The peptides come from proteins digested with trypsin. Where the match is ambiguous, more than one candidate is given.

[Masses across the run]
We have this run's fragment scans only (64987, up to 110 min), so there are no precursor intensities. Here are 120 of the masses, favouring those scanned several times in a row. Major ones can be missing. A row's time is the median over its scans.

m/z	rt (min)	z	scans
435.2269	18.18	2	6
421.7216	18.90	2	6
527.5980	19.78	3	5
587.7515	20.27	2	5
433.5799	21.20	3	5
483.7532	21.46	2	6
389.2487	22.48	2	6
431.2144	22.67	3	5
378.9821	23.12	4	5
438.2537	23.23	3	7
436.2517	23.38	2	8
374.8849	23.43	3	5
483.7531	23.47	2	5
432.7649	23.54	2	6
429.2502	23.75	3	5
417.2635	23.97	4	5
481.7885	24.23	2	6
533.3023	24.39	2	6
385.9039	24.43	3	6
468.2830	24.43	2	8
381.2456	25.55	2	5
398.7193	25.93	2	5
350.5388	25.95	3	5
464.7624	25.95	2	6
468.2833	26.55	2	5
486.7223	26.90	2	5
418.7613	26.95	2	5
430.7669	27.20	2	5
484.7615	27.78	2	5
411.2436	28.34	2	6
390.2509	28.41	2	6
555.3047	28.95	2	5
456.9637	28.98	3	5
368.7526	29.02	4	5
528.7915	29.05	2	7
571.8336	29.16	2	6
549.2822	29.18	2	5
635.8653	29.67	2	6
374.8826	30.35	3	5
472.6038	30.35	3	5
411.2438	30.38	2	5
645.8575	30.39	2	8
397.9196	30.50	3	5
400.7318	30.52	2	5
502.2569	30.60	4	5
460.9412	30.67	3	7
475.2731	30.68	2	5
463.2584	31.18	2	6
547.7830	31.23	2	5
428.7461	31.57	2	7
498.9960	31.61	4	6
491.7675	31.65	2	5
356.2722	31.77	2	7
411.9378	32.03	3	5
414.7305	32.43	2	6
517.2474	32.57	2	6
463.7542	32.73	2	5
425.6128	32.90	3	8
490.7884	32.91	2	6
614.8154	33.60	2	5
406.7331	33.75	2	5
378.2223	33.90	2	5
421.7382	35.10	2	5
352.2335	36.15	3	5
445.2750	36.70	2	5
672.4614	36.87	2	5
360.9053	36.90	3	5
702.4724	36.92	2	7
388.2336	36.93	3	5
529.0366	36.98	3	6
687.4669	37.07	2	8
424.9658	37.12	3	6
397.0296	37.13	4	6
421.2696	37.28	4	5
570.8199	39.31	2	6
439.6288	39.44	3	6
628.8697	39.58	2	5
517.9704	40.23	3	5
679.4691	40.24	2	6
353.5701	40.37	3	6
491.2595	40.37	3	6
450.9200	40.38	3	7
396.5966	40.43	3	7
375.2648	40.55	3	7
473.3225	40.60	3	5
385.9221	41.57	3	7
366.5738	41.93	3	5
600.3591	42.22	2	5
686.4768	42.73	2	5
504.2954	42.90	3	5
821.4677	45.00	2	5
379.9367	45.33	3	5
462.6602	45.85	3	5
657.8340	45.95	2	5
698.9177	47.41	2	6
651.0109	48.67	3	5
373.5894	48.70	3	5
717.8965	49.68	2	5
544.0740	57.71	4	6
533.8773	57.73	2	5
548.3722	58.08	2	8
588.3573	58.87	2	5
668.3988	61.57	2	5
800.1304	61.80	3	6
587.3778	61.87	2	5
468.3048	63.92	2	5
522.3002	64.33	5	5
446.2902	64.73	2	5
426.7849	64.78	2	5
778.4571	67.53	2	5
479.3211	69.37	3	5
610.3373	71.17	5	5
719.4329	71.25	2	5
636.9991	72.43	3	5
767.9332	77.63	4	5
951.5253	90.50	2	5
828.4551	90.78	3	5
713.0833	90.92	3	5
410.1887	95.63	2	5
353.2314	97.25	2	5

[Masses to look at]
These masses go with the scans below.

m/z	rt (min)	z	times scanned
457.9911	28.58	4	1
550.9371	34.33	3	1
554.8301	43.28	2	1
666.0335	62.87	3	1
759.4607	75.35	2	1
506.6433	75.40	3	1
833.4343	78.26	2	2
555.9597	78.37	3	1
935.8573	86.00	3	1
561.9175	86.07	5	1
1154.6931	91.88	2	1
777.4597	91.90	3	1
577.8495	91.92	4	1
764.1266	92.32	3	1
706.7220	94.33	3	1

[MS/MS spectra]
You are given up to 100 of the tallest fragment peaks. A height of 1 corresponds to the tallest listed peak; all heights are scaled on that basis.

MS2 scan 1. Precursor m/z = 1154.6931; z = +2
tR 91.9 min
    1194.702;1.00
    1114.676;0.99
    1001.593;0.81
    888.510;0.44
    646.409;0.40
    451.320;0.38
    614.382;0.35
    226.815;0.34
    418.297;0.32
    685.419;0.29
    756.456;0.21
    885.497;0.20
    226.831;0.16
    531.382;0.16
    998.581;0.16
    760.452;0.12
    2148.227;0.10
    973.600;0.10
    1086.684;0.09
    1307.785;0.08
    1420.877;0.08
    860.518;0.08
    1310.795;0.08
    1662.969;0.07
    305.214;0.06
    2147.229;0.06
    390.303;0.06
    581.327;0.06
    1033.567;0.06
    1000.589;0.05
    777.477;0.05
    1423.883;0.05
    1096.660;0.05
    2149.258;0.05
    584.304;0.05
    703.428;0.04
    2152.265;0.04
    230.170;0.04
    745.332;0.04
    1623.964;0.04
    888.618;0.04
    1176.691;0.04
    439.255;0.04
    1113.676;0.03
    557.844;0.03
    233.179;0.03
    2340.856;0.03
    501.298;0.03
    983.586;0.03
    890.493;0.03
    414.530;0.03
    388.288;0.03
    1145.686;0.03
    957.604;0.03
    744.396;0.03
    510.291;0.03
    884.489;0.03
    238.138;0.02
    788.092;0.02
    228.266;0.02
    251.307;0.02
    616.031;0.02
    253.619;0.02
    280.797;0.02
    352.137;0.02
Annotation: 305.214 = tag ion, 390.303 = a1, 418.297 = b1, 439.255 = int(PVLE), 451.320 = y1, 510.291 = int(PVLEA), 531.382 = b2, 581.327 = int(PVLEAA), 614.382 = y2, 646.409 = b3, 685.419 = y3, 703.428 = b4, 756.456 = y4, 760.452 = b5, 860.518 = a6, 885.497 = y5, 888.510 = b6, 973.600 = a7, 983.586 = b7-H2O, 998.581 = y6, 1001.593 = b7, 1086.684 = a8, 1096.660 = b8-H2O, 1114.676 = b8, 1145.686 = parent-H2O²⁺, 1176.691 = y8-H2O, 1194.702 = y8, 1307.785 = y9, 1310.795 = b10, 1420.877 = y10, 1423.883 = b11, 1623.964 = b13, 1662.969 = y13
Putative peptide: (tmtpro)-LLDGGQLIPVLEAAYK(tmtpro)
Estimated probability: 99%
Not ruled out: n/a

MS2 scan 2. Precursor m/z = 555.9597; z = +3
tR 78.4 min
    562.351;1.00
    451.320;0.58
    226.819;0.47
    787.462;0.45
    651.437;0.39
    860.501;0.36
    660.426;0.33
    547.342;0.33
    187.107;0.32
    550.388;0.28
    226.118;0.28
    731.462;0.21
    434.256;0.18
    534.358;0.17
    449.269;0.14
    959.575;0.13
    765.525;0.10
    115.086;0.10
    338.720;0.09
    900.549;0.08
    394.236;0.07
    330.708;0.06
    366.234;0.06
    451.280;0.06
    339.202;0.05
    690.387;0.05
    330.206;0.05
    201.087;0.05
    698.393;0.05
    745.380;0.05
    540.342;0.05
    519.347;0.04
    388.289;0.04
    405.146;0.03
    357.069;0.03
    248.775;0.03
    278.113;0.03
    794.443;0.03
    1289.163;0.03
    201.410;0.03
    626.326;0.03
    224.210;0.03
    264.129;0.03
Annotation: 187.107 = y2, 434.256 = b1, 519.347 = a2, 547.342 = b2, 660.426 = b3, 731.462 = b4, 860.501 = b5, 959.575 = b6
Putative peptide: (tmtpro)-EILAEVYNGDAPA
Estimated probability: 99%
Not ruled out: n/a
Likely co-fragmented peptide: (tmtpro)-SGLPQLITVK(tmtpro), 3+, precursor 555.36. Ions: 449.269 = b2, 451.320 = y1, 550.388 = y2, 562.351 = b3, 651.437 = y3, 787.462 = b5, 900.549 = b6

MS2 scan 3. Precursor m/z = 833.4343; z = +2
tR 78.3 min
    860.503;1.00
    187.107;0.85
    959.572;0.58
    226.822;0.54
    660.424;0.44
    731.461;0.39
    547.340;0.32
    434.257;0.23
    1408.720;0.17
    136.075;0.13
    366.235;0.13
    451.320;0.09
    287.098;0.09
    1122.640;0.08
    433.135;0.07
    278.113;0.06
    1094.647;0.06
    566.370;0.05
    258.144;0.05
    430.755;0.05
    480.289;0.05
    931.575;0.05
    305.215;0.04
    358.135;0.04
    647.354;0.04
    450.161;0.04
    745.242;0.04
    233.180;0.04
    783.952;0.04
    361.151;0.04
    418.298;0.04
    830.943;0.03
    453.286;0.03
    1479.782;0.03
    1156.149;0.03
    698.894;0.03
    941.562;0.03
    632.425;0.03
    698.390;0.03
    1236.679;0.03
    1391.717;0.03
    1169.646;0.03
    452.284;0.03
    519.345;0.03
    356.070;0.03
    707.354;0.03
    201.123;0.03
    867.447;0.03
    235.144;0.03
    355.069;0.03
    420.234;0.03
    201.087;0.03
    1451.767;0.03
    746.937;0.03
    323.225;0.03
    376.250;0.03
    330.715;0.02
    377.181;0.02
Same neutral mass as scan 2, at another charge and at about the same time. Recurring here: that scan's b1, b2, b3, b4, b5, b6 and y2.
Annotation: 136.075 = imm Y, 187.107 = y2, 201.087 = int(AE), 258.144 = y3, 278.113 = int(YN), 287.098 = int(NGD), 305.215 = tag ion, 358.135 = int(NGDA), 377.181 = int(VYN), 434.257 = b1, 450.161 = int(YNGD), 519.345 = a2, 547.340 = b2, 632.425 = a3, 660.424 = b3, 731.461 = b4, 860.503 = b5, 931.575 = a6, 941.562 = b6-H2O, 959.572 = b6, 1094.647 = a7, 1122.640 = b7, 1236.679 = b8, 1408.720 = b10
Putative peptide: (tmtpro)-EILAEVYNGDAPA
Estimated probability: 99%
Not ruled out: n/a

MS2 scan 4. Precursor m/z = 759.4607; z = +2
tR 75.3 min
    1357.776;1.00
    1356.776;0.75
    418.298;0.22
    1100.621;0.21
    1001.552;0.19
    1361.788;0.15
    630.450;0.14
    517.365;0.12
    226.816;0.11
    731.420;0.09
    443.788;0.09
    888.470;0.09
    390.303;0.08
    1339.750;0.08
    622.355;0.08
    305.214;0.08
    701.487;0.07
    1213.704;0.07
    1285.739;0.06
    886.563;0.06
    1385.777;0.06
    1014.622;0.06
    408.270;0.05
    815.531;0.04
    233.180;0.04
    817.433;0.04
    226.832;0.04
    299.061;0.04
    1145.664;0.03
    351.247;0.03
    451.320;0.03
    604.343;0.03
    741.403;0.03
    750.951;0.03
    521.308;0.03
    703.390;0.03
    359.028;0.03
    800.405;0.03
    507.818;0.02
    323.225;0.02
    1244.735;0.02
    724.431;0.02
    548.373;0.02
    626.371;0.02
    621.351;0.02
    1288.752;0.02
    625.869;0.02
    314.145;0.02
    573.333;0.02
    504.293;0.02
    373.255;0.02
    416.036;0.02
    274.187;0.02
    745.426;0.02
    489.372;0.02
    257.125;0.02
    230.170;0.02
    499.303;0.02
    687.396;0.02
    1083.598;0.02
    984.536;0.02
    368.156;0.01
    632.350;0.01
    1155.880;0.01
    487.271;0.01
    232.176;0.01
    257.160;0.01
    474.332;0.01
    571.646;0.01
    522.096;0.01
Annotation: 257.125 = int(ANA), 257.160 = y2-NH3, 274.187 = y2, 305.214 = tag ion, 314.145 = int(NAQ), 373.255 = y3, 390.303 = a1, 418.298 = b1, 487.271 = y4-NH3, 489.372 = a2, 504.293 = y4, 517.365 = b2, 630.450 = b3, 632.350 = y5, 701.487 = b4, 703.390 = y6, 750.951 = parent-NH3²⁺, 800.405 = y7-NH3, 815.531 = b5, 817.433 = y7, 886.563 = b6, 888.470 = y8, 984.536 = y9-NH3, 1001.552 = y9, 1014.622 = b7, 1083.598 = y10-NH3, 1100.621 = y10, 1145.664 = b8, 1244.735 = b9
Putative peptide: (tmtpro)-LVLANAQMVVR
Estimated probability: 99%
Not ruled out: n/a

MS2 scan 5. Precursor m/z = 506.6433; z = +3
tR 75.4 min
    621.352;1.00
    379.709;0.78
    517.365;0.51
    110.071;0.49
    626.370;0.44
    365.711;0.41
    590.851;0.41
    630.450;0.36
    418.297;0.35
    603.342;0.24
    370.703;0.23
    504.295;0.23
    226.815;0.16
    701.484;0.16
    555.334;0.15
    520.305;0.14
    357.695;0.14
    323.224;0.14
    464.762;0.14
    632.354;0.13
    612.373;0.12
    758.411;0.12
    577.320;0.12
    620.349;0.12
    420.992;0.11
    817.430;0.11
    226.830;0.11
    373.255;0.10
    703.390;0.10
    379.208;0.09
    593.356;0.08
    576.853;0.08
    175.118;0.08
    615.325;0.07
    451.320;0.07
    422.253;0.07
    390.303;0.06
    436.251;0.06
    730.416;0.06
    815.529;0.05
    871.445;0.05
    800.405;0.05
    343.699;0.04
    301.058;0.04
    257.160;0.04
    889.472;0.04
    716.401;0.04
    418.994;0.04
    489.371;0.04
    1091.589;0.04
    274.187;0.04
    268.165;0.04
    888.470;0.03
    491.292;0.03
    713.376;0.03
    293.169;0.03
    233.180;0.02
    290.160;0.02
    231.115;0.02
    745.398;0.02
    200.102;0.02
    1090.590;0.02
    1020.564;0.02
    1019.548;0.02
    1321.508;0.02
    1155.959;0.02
The same neutral mass as scan 4, at another charge and at about the same time. Shared peaks include that scan's b5, y2, y3, y4, y5, y6, y7 and y8.
Annotation: 175.118 = y1, 257.160 = y2-NH3, 274.187 = y2, 373.255 = y3, 390.303 = a1, 418.297 = b1, 489.371 = a2, 504.295 = y4, 517.365 = b2, 615.325 = y5-NH3, 630.450 = b3, 632.354 = y5, 701.484 = b4, 703.390 = y6, 800.405 = y7-NH3, 815.529 = b5, 817.430 = y7, 871.445 = y8-NH3, 888.470 = y8
Putative peptide: (tmtpro)-LVLANAQMVVR
Estimated probability: 99%
Not ruled out: n/a

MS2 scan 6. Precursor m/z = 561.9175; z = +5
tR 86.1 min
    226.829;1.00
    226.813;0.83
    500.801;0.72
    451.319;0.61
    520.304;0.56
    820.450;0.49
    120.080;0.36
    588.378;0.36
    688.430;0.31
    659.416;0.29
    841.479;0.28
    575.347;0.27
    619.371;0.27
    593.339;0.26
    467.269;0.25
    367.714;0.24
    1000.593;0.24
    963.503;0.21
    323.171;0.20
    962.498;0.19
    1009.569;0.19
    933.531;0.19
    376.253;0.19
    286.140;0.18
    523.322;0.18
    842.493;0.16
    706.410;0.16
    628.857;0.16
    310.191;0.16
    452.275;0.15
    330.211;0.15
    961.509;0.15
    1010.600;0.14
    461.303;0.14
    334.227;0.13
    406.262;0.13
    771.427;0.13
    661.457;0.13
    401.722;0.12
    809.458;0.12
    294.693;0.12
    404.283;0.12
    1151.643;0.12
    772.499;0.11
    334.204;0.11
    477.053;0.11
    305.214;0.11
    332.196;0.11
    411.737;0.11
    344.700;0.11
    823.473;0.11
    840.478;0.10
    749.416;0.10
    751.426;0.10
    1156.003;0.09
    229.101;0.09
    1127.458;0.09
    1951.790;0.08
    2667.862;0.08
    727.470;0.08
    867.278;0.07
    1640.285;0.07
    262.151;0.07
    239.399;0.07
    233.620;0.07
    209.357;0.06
Annotation: 120.080 = imm F, 229.101 = int(PM), 286.140 = int(IGD), 294.693 = y2²⁺, 305.214 = tag ion, 330.211 = y3²⁺, 332.196 = int(IFA), 334.204 = y6³⁺, 406.262 = b1, 451.319 = y1, 452.275 = y5²⁺, 500.801 = y6²⁺, 520.304 = b2, 588.378 = y2, 593.339 = y8²⁺, 619.371 = b3, 628.857 = y9²⁺, 659.416 = y3, 706.410 = b4, 771.427 = y12²⁺, 772.499 = y4, 820.450 = b5, 933.531 = b6, 1000.593 = y6, 1151.643 = b8
Putative peptide: (tmtpro)-TNVSNIFAIGDIAGQPMLAHK(tmtpro)
Estimated probability: 99%
Not ruled out: n/a

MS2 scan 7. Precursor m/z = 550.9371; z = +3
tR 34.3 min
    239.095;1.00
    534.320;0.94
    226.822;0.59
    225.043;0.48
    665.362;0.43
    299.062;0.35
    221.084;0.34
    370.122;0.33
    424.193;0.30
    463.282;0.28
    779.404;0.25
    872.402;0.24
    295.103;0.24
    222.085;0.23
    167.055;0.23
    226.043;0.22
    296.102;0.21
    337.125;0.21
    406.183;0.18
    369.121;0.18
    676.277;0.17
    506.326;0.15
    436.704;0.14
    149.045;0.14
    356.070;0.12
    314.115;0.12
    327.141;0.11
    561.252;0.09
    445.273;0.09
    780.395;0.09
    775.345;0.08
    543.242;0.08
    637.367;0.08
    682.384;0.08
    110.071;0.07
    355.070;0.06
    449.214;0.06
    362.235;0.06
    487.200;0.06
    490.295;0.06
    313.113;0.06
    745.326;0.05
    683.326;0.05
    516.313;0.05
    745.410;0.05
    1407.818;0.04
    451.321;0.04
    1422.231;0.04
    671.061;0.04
Annotation: 110.071 = imm H, 327.141 = y4, 362.235 = b1, 424.193 = y5, 436.704 = y9²⁺, 445.273 = b2-H2O, 449.214 = int(PVDH), 463.282 = b2, 487.200 = int(DHPH), 506.326 = a3, 516.313 = b3-H2O, 534.320 = b3, 561.252 = y6, 637.367 = a4, 665.362 = b4, 676.277 = y7, 683.326 = int(PVDHPH), 775.345 = y8, 779.404 = b5, 872.402 = y9
Putative peptide: (tmtpro)-GTAMNPVDHPHGGG
Estimated probability: 99%
Not ruled out: n/a

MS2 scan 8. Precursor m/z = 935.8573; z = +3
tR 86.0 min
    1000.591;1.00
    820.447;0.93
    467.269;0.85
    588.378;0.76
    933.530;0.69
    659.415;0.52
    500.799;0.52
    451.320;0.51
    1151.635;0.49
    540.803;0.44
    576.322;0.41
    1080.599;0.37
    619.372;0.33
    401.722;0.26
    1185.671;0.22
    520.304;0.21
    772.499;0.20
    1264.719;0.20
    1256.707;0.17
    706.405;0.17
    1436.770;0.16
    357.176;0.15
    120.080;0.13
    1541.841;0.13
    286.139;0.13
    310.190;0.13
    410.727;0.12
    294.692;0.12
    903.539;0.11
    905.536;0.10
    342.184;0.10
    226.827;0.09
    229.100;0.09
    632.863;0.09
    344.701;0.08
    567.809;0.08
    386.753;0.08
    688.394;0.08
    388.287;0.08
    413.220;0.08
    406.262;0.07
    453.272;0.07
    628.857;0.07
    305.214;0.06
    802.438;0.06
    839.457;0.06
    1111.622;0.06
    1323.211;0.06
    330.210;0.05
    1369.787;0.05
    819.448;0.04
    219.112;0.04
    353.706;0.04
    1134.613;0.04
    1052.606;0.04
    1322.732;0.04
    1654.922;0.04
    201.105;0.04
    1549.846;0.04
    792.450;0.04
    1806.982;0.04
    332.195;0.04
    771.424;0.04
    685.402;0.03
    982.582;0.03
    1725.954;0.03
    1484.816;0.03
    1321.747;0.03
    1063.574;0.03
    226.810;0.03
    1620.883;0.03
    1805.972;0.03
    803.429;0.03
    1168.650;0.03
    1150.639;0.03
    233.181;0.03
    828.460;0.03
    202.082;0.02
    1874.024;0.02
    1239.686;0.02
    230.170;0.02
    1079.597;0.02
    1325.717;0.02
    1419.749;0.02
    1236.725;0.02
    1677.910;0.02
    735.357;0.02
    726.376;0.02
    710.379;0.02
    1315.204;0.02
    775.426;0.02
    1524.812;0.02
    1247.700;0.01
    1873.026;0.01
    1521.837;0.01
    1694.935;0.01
The same neutral mass as scan 6, at another charge and at about the same time. The peaks in common include that scan's y2²⁺, y3, y3²⁺, y4, y6, y6²⁺, y9²⁺ and y12²⁺.
Annotation: 120.080 = imm F, 201.105 = int(PM-CO), 202.082 = int(SN), 219.112 = int(FA), 229.100 = int(PM), 286.139 = int(IGD), 294.692 = y2²⁺, 305.214 = tag ion, 330.210 = y3²⁺, 332.195 = int(IFA), 342.184 = int(PML), 357.176 = int(AIGD), 386.753 = y4²⁺, 406.262 = b1, 413.220 = int(PMLA), 451.320 = y1, 500.799 = y6²⁺, 520.304 = b2, 588.378 = y2, 619.372 = b3, 628.857 = y9²⁺, 659.415 = y3, 685.402 = y10²⁺, 688.394 = b4-H2O, 706.405 = b4, 771.424 = y12²⁺, 772.499 = y4, 792.450 = a5, 802.438 = b5-H2O, 819.448 = y13-NH3²⁺, 820.447 = b5, 903.539 = y5, 905.536 = a6, 933.530 = b6, 1000.591 = y6, 1052.606 = a7, 1063.574 = b7-NH3, 1080.599 = b7, 1111.622 = y7-NH3, 1134.613 = b8-NH3, 1151.635 = b8, 1168.650 = y8-NH3, 1185.671 = y8, 1236.725 = a9, 1239.686 = y9-NH3, 1247.700 = b9-NH3, 1256.707 = y9, 1264.719 = b9, 1321.747 = b10, 1369.787 = y10, 1419.749 = b11-NH3, 1436.770 = b11, 1484.816 = y11, 1524.812 = y12-NH3, 1541.841 = y12, 1549.846 = b12, 1620.883 = b13, 1654.922 = y13, 1677.910 = b14, 1725.954 = y14, 1805.972 = b15, 1806.982 = b15 isotope, 1873.026 = y15, 1874.024 = y15 isotope
Putative peptide: (tmtpro)-TNVSNIFAIGDIAGQPMLAHK(tmtpro)
Estimated probability: 99%
Not ruled out: n/a

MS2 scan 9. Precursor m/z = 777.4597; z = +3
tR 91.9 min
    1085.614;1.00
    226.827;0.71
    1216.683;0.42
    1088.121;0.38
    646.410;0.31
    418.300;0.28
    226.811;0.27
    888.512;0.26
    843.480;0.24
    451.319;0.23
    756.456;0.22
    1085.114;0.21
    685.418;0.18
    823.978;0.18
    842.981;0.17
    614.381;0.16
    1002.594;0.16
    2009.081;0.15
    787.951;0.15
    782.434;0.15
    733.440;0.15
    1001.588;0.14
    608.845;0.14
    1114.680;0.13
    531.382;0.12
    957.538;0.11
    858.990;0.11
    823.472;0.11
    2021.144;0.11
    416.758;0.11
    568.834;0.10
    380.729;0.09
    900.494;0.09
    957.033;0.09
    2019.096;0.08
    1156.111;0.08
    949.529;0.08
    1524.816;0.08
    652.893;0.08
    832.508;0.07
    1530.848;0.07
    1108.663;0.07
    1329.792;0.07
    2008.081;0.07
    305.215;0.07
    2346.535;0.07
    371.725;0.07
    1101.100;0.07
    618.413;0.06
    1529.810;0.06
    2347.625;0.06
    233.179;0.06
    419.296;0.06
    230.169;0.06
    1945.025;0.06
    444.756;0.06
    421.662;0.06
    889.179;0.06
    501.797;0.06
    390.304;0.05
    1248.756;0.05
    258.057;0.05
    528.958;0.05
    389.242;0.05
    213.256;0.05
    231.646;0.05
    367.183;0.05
Compared with scan 1, this peptide measures about 21.99 Da heavier. Recurring here: scan 1's b3, b6, b7, b8, y1, y2, y3 and y4. Shifted by that mass: that scan's y8 to 1216.683.
Annotation: 305.215 = tag ion, 390.304 = a1, 418.300 = b1, 451.319 = y1, 531.382 = b2, 608.845 = y8²⁺, 614.381 = y2, 618.413 = a3, 646.410 = b3, 685.418 = y3, 756.456 = y4, 842.981 = y13²⁺, 843.480 = y13²⁺ isotope, 888.512 = b6, 900.494 = y14²⁺, 957.033 = y15²⁺, 957.538 = y15²⁺ isotope, 1001.588 = b7, 1002.594 = b7 isotope, 1114.680 = b8, 1216.683 = y8
Putative peptide: (tmtpro)-LLDGGQLIPVLEAAYK(tmtpro), carrying a sodium ion in place of a proton (+21.982 Da) at an undetermined site
Estimated probability: 90%
Not ruled out: n/a

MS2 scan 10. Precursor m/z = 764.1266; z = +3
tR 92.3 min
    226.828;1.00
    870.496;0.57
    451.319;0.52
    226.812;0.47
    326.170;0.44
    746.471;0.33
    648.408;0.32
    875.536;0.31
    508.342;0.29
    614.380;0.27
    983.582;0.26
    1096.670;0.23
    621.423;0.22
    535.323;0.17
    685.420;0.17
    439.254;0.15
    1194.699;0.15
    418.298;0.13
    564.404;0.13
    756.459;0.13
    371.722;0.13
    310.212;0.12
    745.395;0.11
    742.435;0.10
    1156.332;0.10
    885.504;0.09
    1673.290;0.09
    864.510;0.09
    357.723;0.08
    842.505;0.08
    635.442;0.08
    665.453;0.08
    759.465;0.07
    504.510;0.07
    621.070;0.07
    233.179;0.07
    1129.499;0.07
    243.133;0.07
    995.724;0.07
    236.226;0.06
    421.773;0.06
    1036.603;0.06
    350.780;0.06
Compared with scan 1, the neutral mass is about 18.01 Da lighter. The peaks in common include scan 1's b1, y1, y2, y4, y5 and y8. Moved by the same mass: that scan's b4 to 685.420, b5 to 742.435, b6 to 870.496, b7 to 983.582, b8 to 1096.670.
Annotation: 310.212 = int(IPV), 418.298 = b1, 439.254 = int(PVLE), 451.319 = y1, 614.380 = y2, 685.420 = b4, 742.435 = b5, 756.459 = y4, 842.505 = a6, 870.496 = b6, 885.504 = y5, 983.582 = b7, 1096.670 = b8, 1194.699 = y8
Putative peptide: (tmtpro)-LLD(-h2o)GGQLIPVLEAAYK(tmtpro)
Estimated probability: 85%
Not ruled out: n/a

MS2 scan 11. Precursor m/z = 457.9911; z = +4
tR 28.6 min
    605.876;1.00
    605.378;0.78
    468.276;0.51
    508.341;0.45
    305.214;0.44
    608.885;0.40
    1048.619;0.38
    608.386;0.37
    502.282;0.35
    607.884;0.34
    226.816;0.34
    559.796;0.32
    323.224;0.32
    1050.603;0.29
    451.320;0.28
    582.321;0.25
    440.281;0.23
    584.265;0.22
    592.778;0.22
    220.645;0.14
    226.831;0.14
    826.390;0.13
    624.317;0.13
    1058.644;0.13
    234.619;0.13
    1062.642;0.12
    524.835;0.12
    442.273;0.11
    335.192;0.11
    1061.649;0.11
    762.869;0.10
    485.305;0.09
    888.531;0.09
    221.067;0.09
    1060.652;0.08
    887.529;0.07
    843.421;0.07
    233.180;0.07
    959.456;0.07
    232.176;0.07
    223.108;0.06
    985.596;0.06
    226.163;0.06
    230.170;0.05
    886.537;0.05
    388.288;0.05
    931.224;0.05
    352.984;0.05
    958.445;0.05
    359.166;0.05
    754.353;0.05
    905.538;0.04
Annotation: 226.163 = y1²⁺, 305.214 = tag ion, 335.192 = y6³⁺, 359.166 = int(DSR), 440.281 = a1, 451.320 = y1, 468.276 = b1, 502.282 = y6²⁺, 508.341 = y2, 559.796 = y7²⁺, 582.321 = b2, 584.265 = b7-NH3²⁺, 592.778 = b7²⁺, 624.317 = y8²⁺, 826.390 = b4
Putative peptide: (tmtpro)-YNEDSRDHGK(tmtpro)
Estimated probability: 99%
Not ruled out: n/a

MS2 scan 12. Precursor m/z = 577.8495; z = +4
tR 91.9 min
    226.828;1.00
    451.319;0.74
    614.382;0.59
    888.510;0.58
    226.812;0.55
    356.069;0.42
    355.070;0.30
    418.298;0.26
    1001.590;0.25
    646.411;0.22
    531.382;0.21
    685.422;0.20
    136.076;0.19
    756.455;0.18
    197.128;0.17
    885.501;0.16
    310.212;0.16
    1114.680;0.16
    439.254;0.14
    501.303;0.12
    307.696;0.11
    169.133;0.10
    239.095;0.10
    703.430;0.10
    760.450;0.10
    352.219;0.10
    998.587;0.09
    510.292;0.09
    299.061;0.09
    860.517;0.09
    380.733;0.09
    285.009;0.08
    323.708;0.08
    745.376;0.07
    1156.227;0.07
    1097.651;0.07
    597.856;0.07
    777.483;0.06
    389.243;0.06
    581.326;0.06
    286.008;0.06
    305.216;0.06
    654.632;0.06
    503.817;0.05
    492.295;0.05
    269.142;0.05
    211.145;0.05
Same neutral mass as scan 1, at another charge and at about the same time. Shared peaks include that scan's b7, b8, y1, y2, y3, y4, y5 and y6.
Annotation: 136.076 = imm Y, 169.133 = int(PV-CO), 197.128 = int(PV), 211.145 = int(IP), 305.216 = tag ion, 307.696 = y2²⁺, 310.212 = int(IPV), 418.298 = b1, 439.254 = int(PVLE), 451.319 = y1, 510.292 = int(PVLEA), 531.382 = b2, 581.326 = int(PVLEAA), 597.856 = y8²⁺, 614.382 = y2, 646.411 = b3, 685.422 = y3, 703.430 = b4, 756.455 = y4, 760.450 = b5, 860.517 = a6, 885.501 = y5, 888.510 = b6, 998.587 = y6, 1001.590 = b7, 1097.651 = y7, 1114.680 = b8
Putative peptide: (tmtpro)-LLDGGQLIPVLEAAYK(tmtpro)
Estimated probability: 99%
Not ruled out: n/a

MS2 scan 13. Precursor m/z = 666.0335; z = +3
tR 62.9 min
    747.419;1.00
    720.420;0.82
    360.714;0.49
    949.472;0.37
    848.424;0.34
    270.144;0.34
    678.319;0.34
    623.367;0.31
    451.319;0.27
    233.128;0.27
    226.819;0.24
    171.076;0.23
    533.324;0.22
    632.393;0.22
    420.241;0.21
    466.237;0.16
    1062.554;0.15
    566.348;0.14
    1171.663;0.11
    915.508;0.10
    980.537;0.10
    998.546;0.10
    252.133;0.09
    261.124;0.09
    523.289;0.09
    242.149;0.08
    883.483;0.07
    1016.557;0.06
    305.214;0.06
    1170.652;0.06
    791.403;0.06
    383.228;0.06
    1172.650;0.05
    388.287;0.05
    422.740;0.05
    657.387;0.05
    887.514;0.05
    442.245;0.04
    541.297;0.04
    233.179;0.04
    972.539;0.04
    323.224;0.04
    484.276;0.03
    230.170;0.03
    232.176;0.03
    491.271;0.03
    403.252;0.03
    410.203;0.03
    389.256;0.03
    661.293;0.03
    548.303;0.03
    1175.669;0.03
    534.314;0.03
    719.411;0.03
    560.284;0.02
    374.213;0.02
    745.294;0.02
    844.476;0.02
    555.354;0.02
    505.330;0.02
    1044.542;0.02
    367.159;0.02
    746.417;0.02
Annotation: 233.128 = int(PY-CO), 252.133 = int(PAT-H2O), 261.124 = int(PY), 270.144 = int(PAT), 305.214 = tag ion, 360.714 = y4²⁺, 420.241 = b1, 442.245 = y5²⁺, 451.319 = y1, 505.330 = a2, 533.324 = b2, 541.297 = y7²⁺, 566.348 = y2, 623.367 = y3, 632.393 = b3, 720.420 = y4, 747.419 = b4, 844.476 = b5, 883.483 = y5, 887.514 = a6, 915.508 = b6, 980.537 = y6, 998.546 = b7-H2O, 1016.557 = b7
Putative peptide: (tmtpro)-DIVDPATPYPGDK(tmtpro)
Estimated probability: 99%
Not ruled out: n/a

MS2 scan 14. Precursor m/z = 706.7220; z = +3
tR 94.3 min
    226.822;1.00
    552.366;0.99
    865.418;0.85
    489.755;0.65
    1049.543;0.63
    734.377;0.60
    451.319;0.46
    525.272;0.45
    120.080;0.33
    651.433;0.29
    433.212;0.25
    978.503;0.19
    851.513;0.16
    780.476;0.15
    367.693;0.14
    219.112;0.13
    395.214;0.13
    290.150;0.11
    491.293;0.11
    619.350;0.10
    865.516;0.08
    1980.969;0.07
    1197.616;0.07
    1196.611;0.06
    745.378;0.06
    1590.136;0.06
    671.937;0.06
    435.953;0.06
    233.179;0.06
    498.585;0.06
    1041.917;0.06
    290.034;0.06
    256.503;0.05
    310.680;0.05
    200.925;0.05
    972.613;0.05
Annotation: 120.080 = imm F, 219.112 = int(AF), 290.150 = int(AFA), 451.319 = y1, 491.293 = b1, 552.366 = y2, 619.350 = b2, 651.433 = y3, 734.377 = b3, 780.476 = y4, 851.513 = y5, 865.418 = b4, 978.503 = b5, 1049.543 = b6, 1196.611 = b7, 1197.616 = b7 isotope
Putative peptide: (tmtpro)-WQDMLAFAAEVTK(tmtpro)
Estimated probability: 99%
Not ruled out: n/a

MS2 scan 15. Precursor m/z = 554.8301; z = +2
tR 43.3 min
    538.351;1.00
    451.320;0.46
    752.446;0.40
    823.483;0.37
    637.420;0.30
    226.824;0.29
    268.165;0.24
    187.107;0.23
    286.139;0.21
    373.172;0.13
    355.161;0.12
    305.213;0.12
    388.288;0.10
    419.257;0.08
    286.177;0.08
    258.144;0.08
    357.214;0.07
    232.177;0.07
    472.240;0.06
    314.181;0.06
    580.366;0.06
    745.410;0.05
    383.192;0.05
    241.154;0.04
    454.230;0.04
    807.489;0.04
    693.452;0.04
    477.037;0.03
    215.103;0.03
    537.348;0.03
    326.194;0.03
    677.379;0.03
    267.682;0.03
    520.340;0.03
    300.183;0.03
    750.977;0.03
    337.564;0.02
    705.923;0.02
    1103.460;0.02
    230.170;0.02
Annotation: 187.107 = b2, 215.103 = int(DV), 258.144 = int(SVA), 268.165 = b3-H2O, 286.139 = int(VAD), 286.177 = b3, 305.213 = tag ion, 357.214 = b4, 373.172 = int(SVAD), 451.320 = y1, 454.230 = b5-H2O, 472.240 = b5, 520.340 = y2-H2O, 538.351 = y2, 637.420 = y3, 752.446 = y4, 823.483 = y5
Putative peptide: VSVADVSK(tmtpro)
Estimated probability: 99%
Not ruled out: n/a

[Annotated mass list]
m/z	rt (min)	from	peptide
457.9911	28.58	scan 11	(tmtpro)-YNEDSRDHGK(tmtpro)
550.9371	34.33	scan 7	(tmtpro)-GTAMNPVDHPHGGG
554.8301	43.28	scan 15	VSVADVSK(tmtpro)
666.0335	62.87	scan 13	(tmtpro)-DIVDPATPYPGDK(tmtpro)
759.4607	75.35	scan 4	(tmtpro)-LVLANAQMVVR
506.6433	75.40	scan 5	(tmtpro)-LVLANAQMVVR
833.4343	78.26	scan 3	(tmtpro)-EILAEVYNGDAPA
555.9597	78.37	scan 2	(tmtpro)-EILAEVYNGDAPA
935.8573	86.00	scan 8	(tmtpro)-TNVSNIFAIGDIAGQPMLAHK(tmtpro)
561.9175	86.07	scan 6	(tmtpro)-TNVSNIFAIGDIAGQPMLAHK(tmtpro)
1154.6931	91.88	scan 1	(tmtpro)-LLDGGQLIPVLEAAYK(tmtpro)
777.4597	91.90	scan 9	(tmtpro)-LLDGGQLIPVLEAAYK(tmtpro) plus a sodium ion in place of a proton (+21.982 Da), site not determined
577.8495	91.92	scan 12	(tmtpro)-LLDGGQLIPVLEAAYK(tmtpro)
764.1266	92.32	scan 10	(tmtpro)-LLD(-h2o)GGQLIPVLEAAYK(tmtpro)
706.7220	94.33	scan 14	(tmtpro)-WQDMLAFAAEVTK(tmtpro)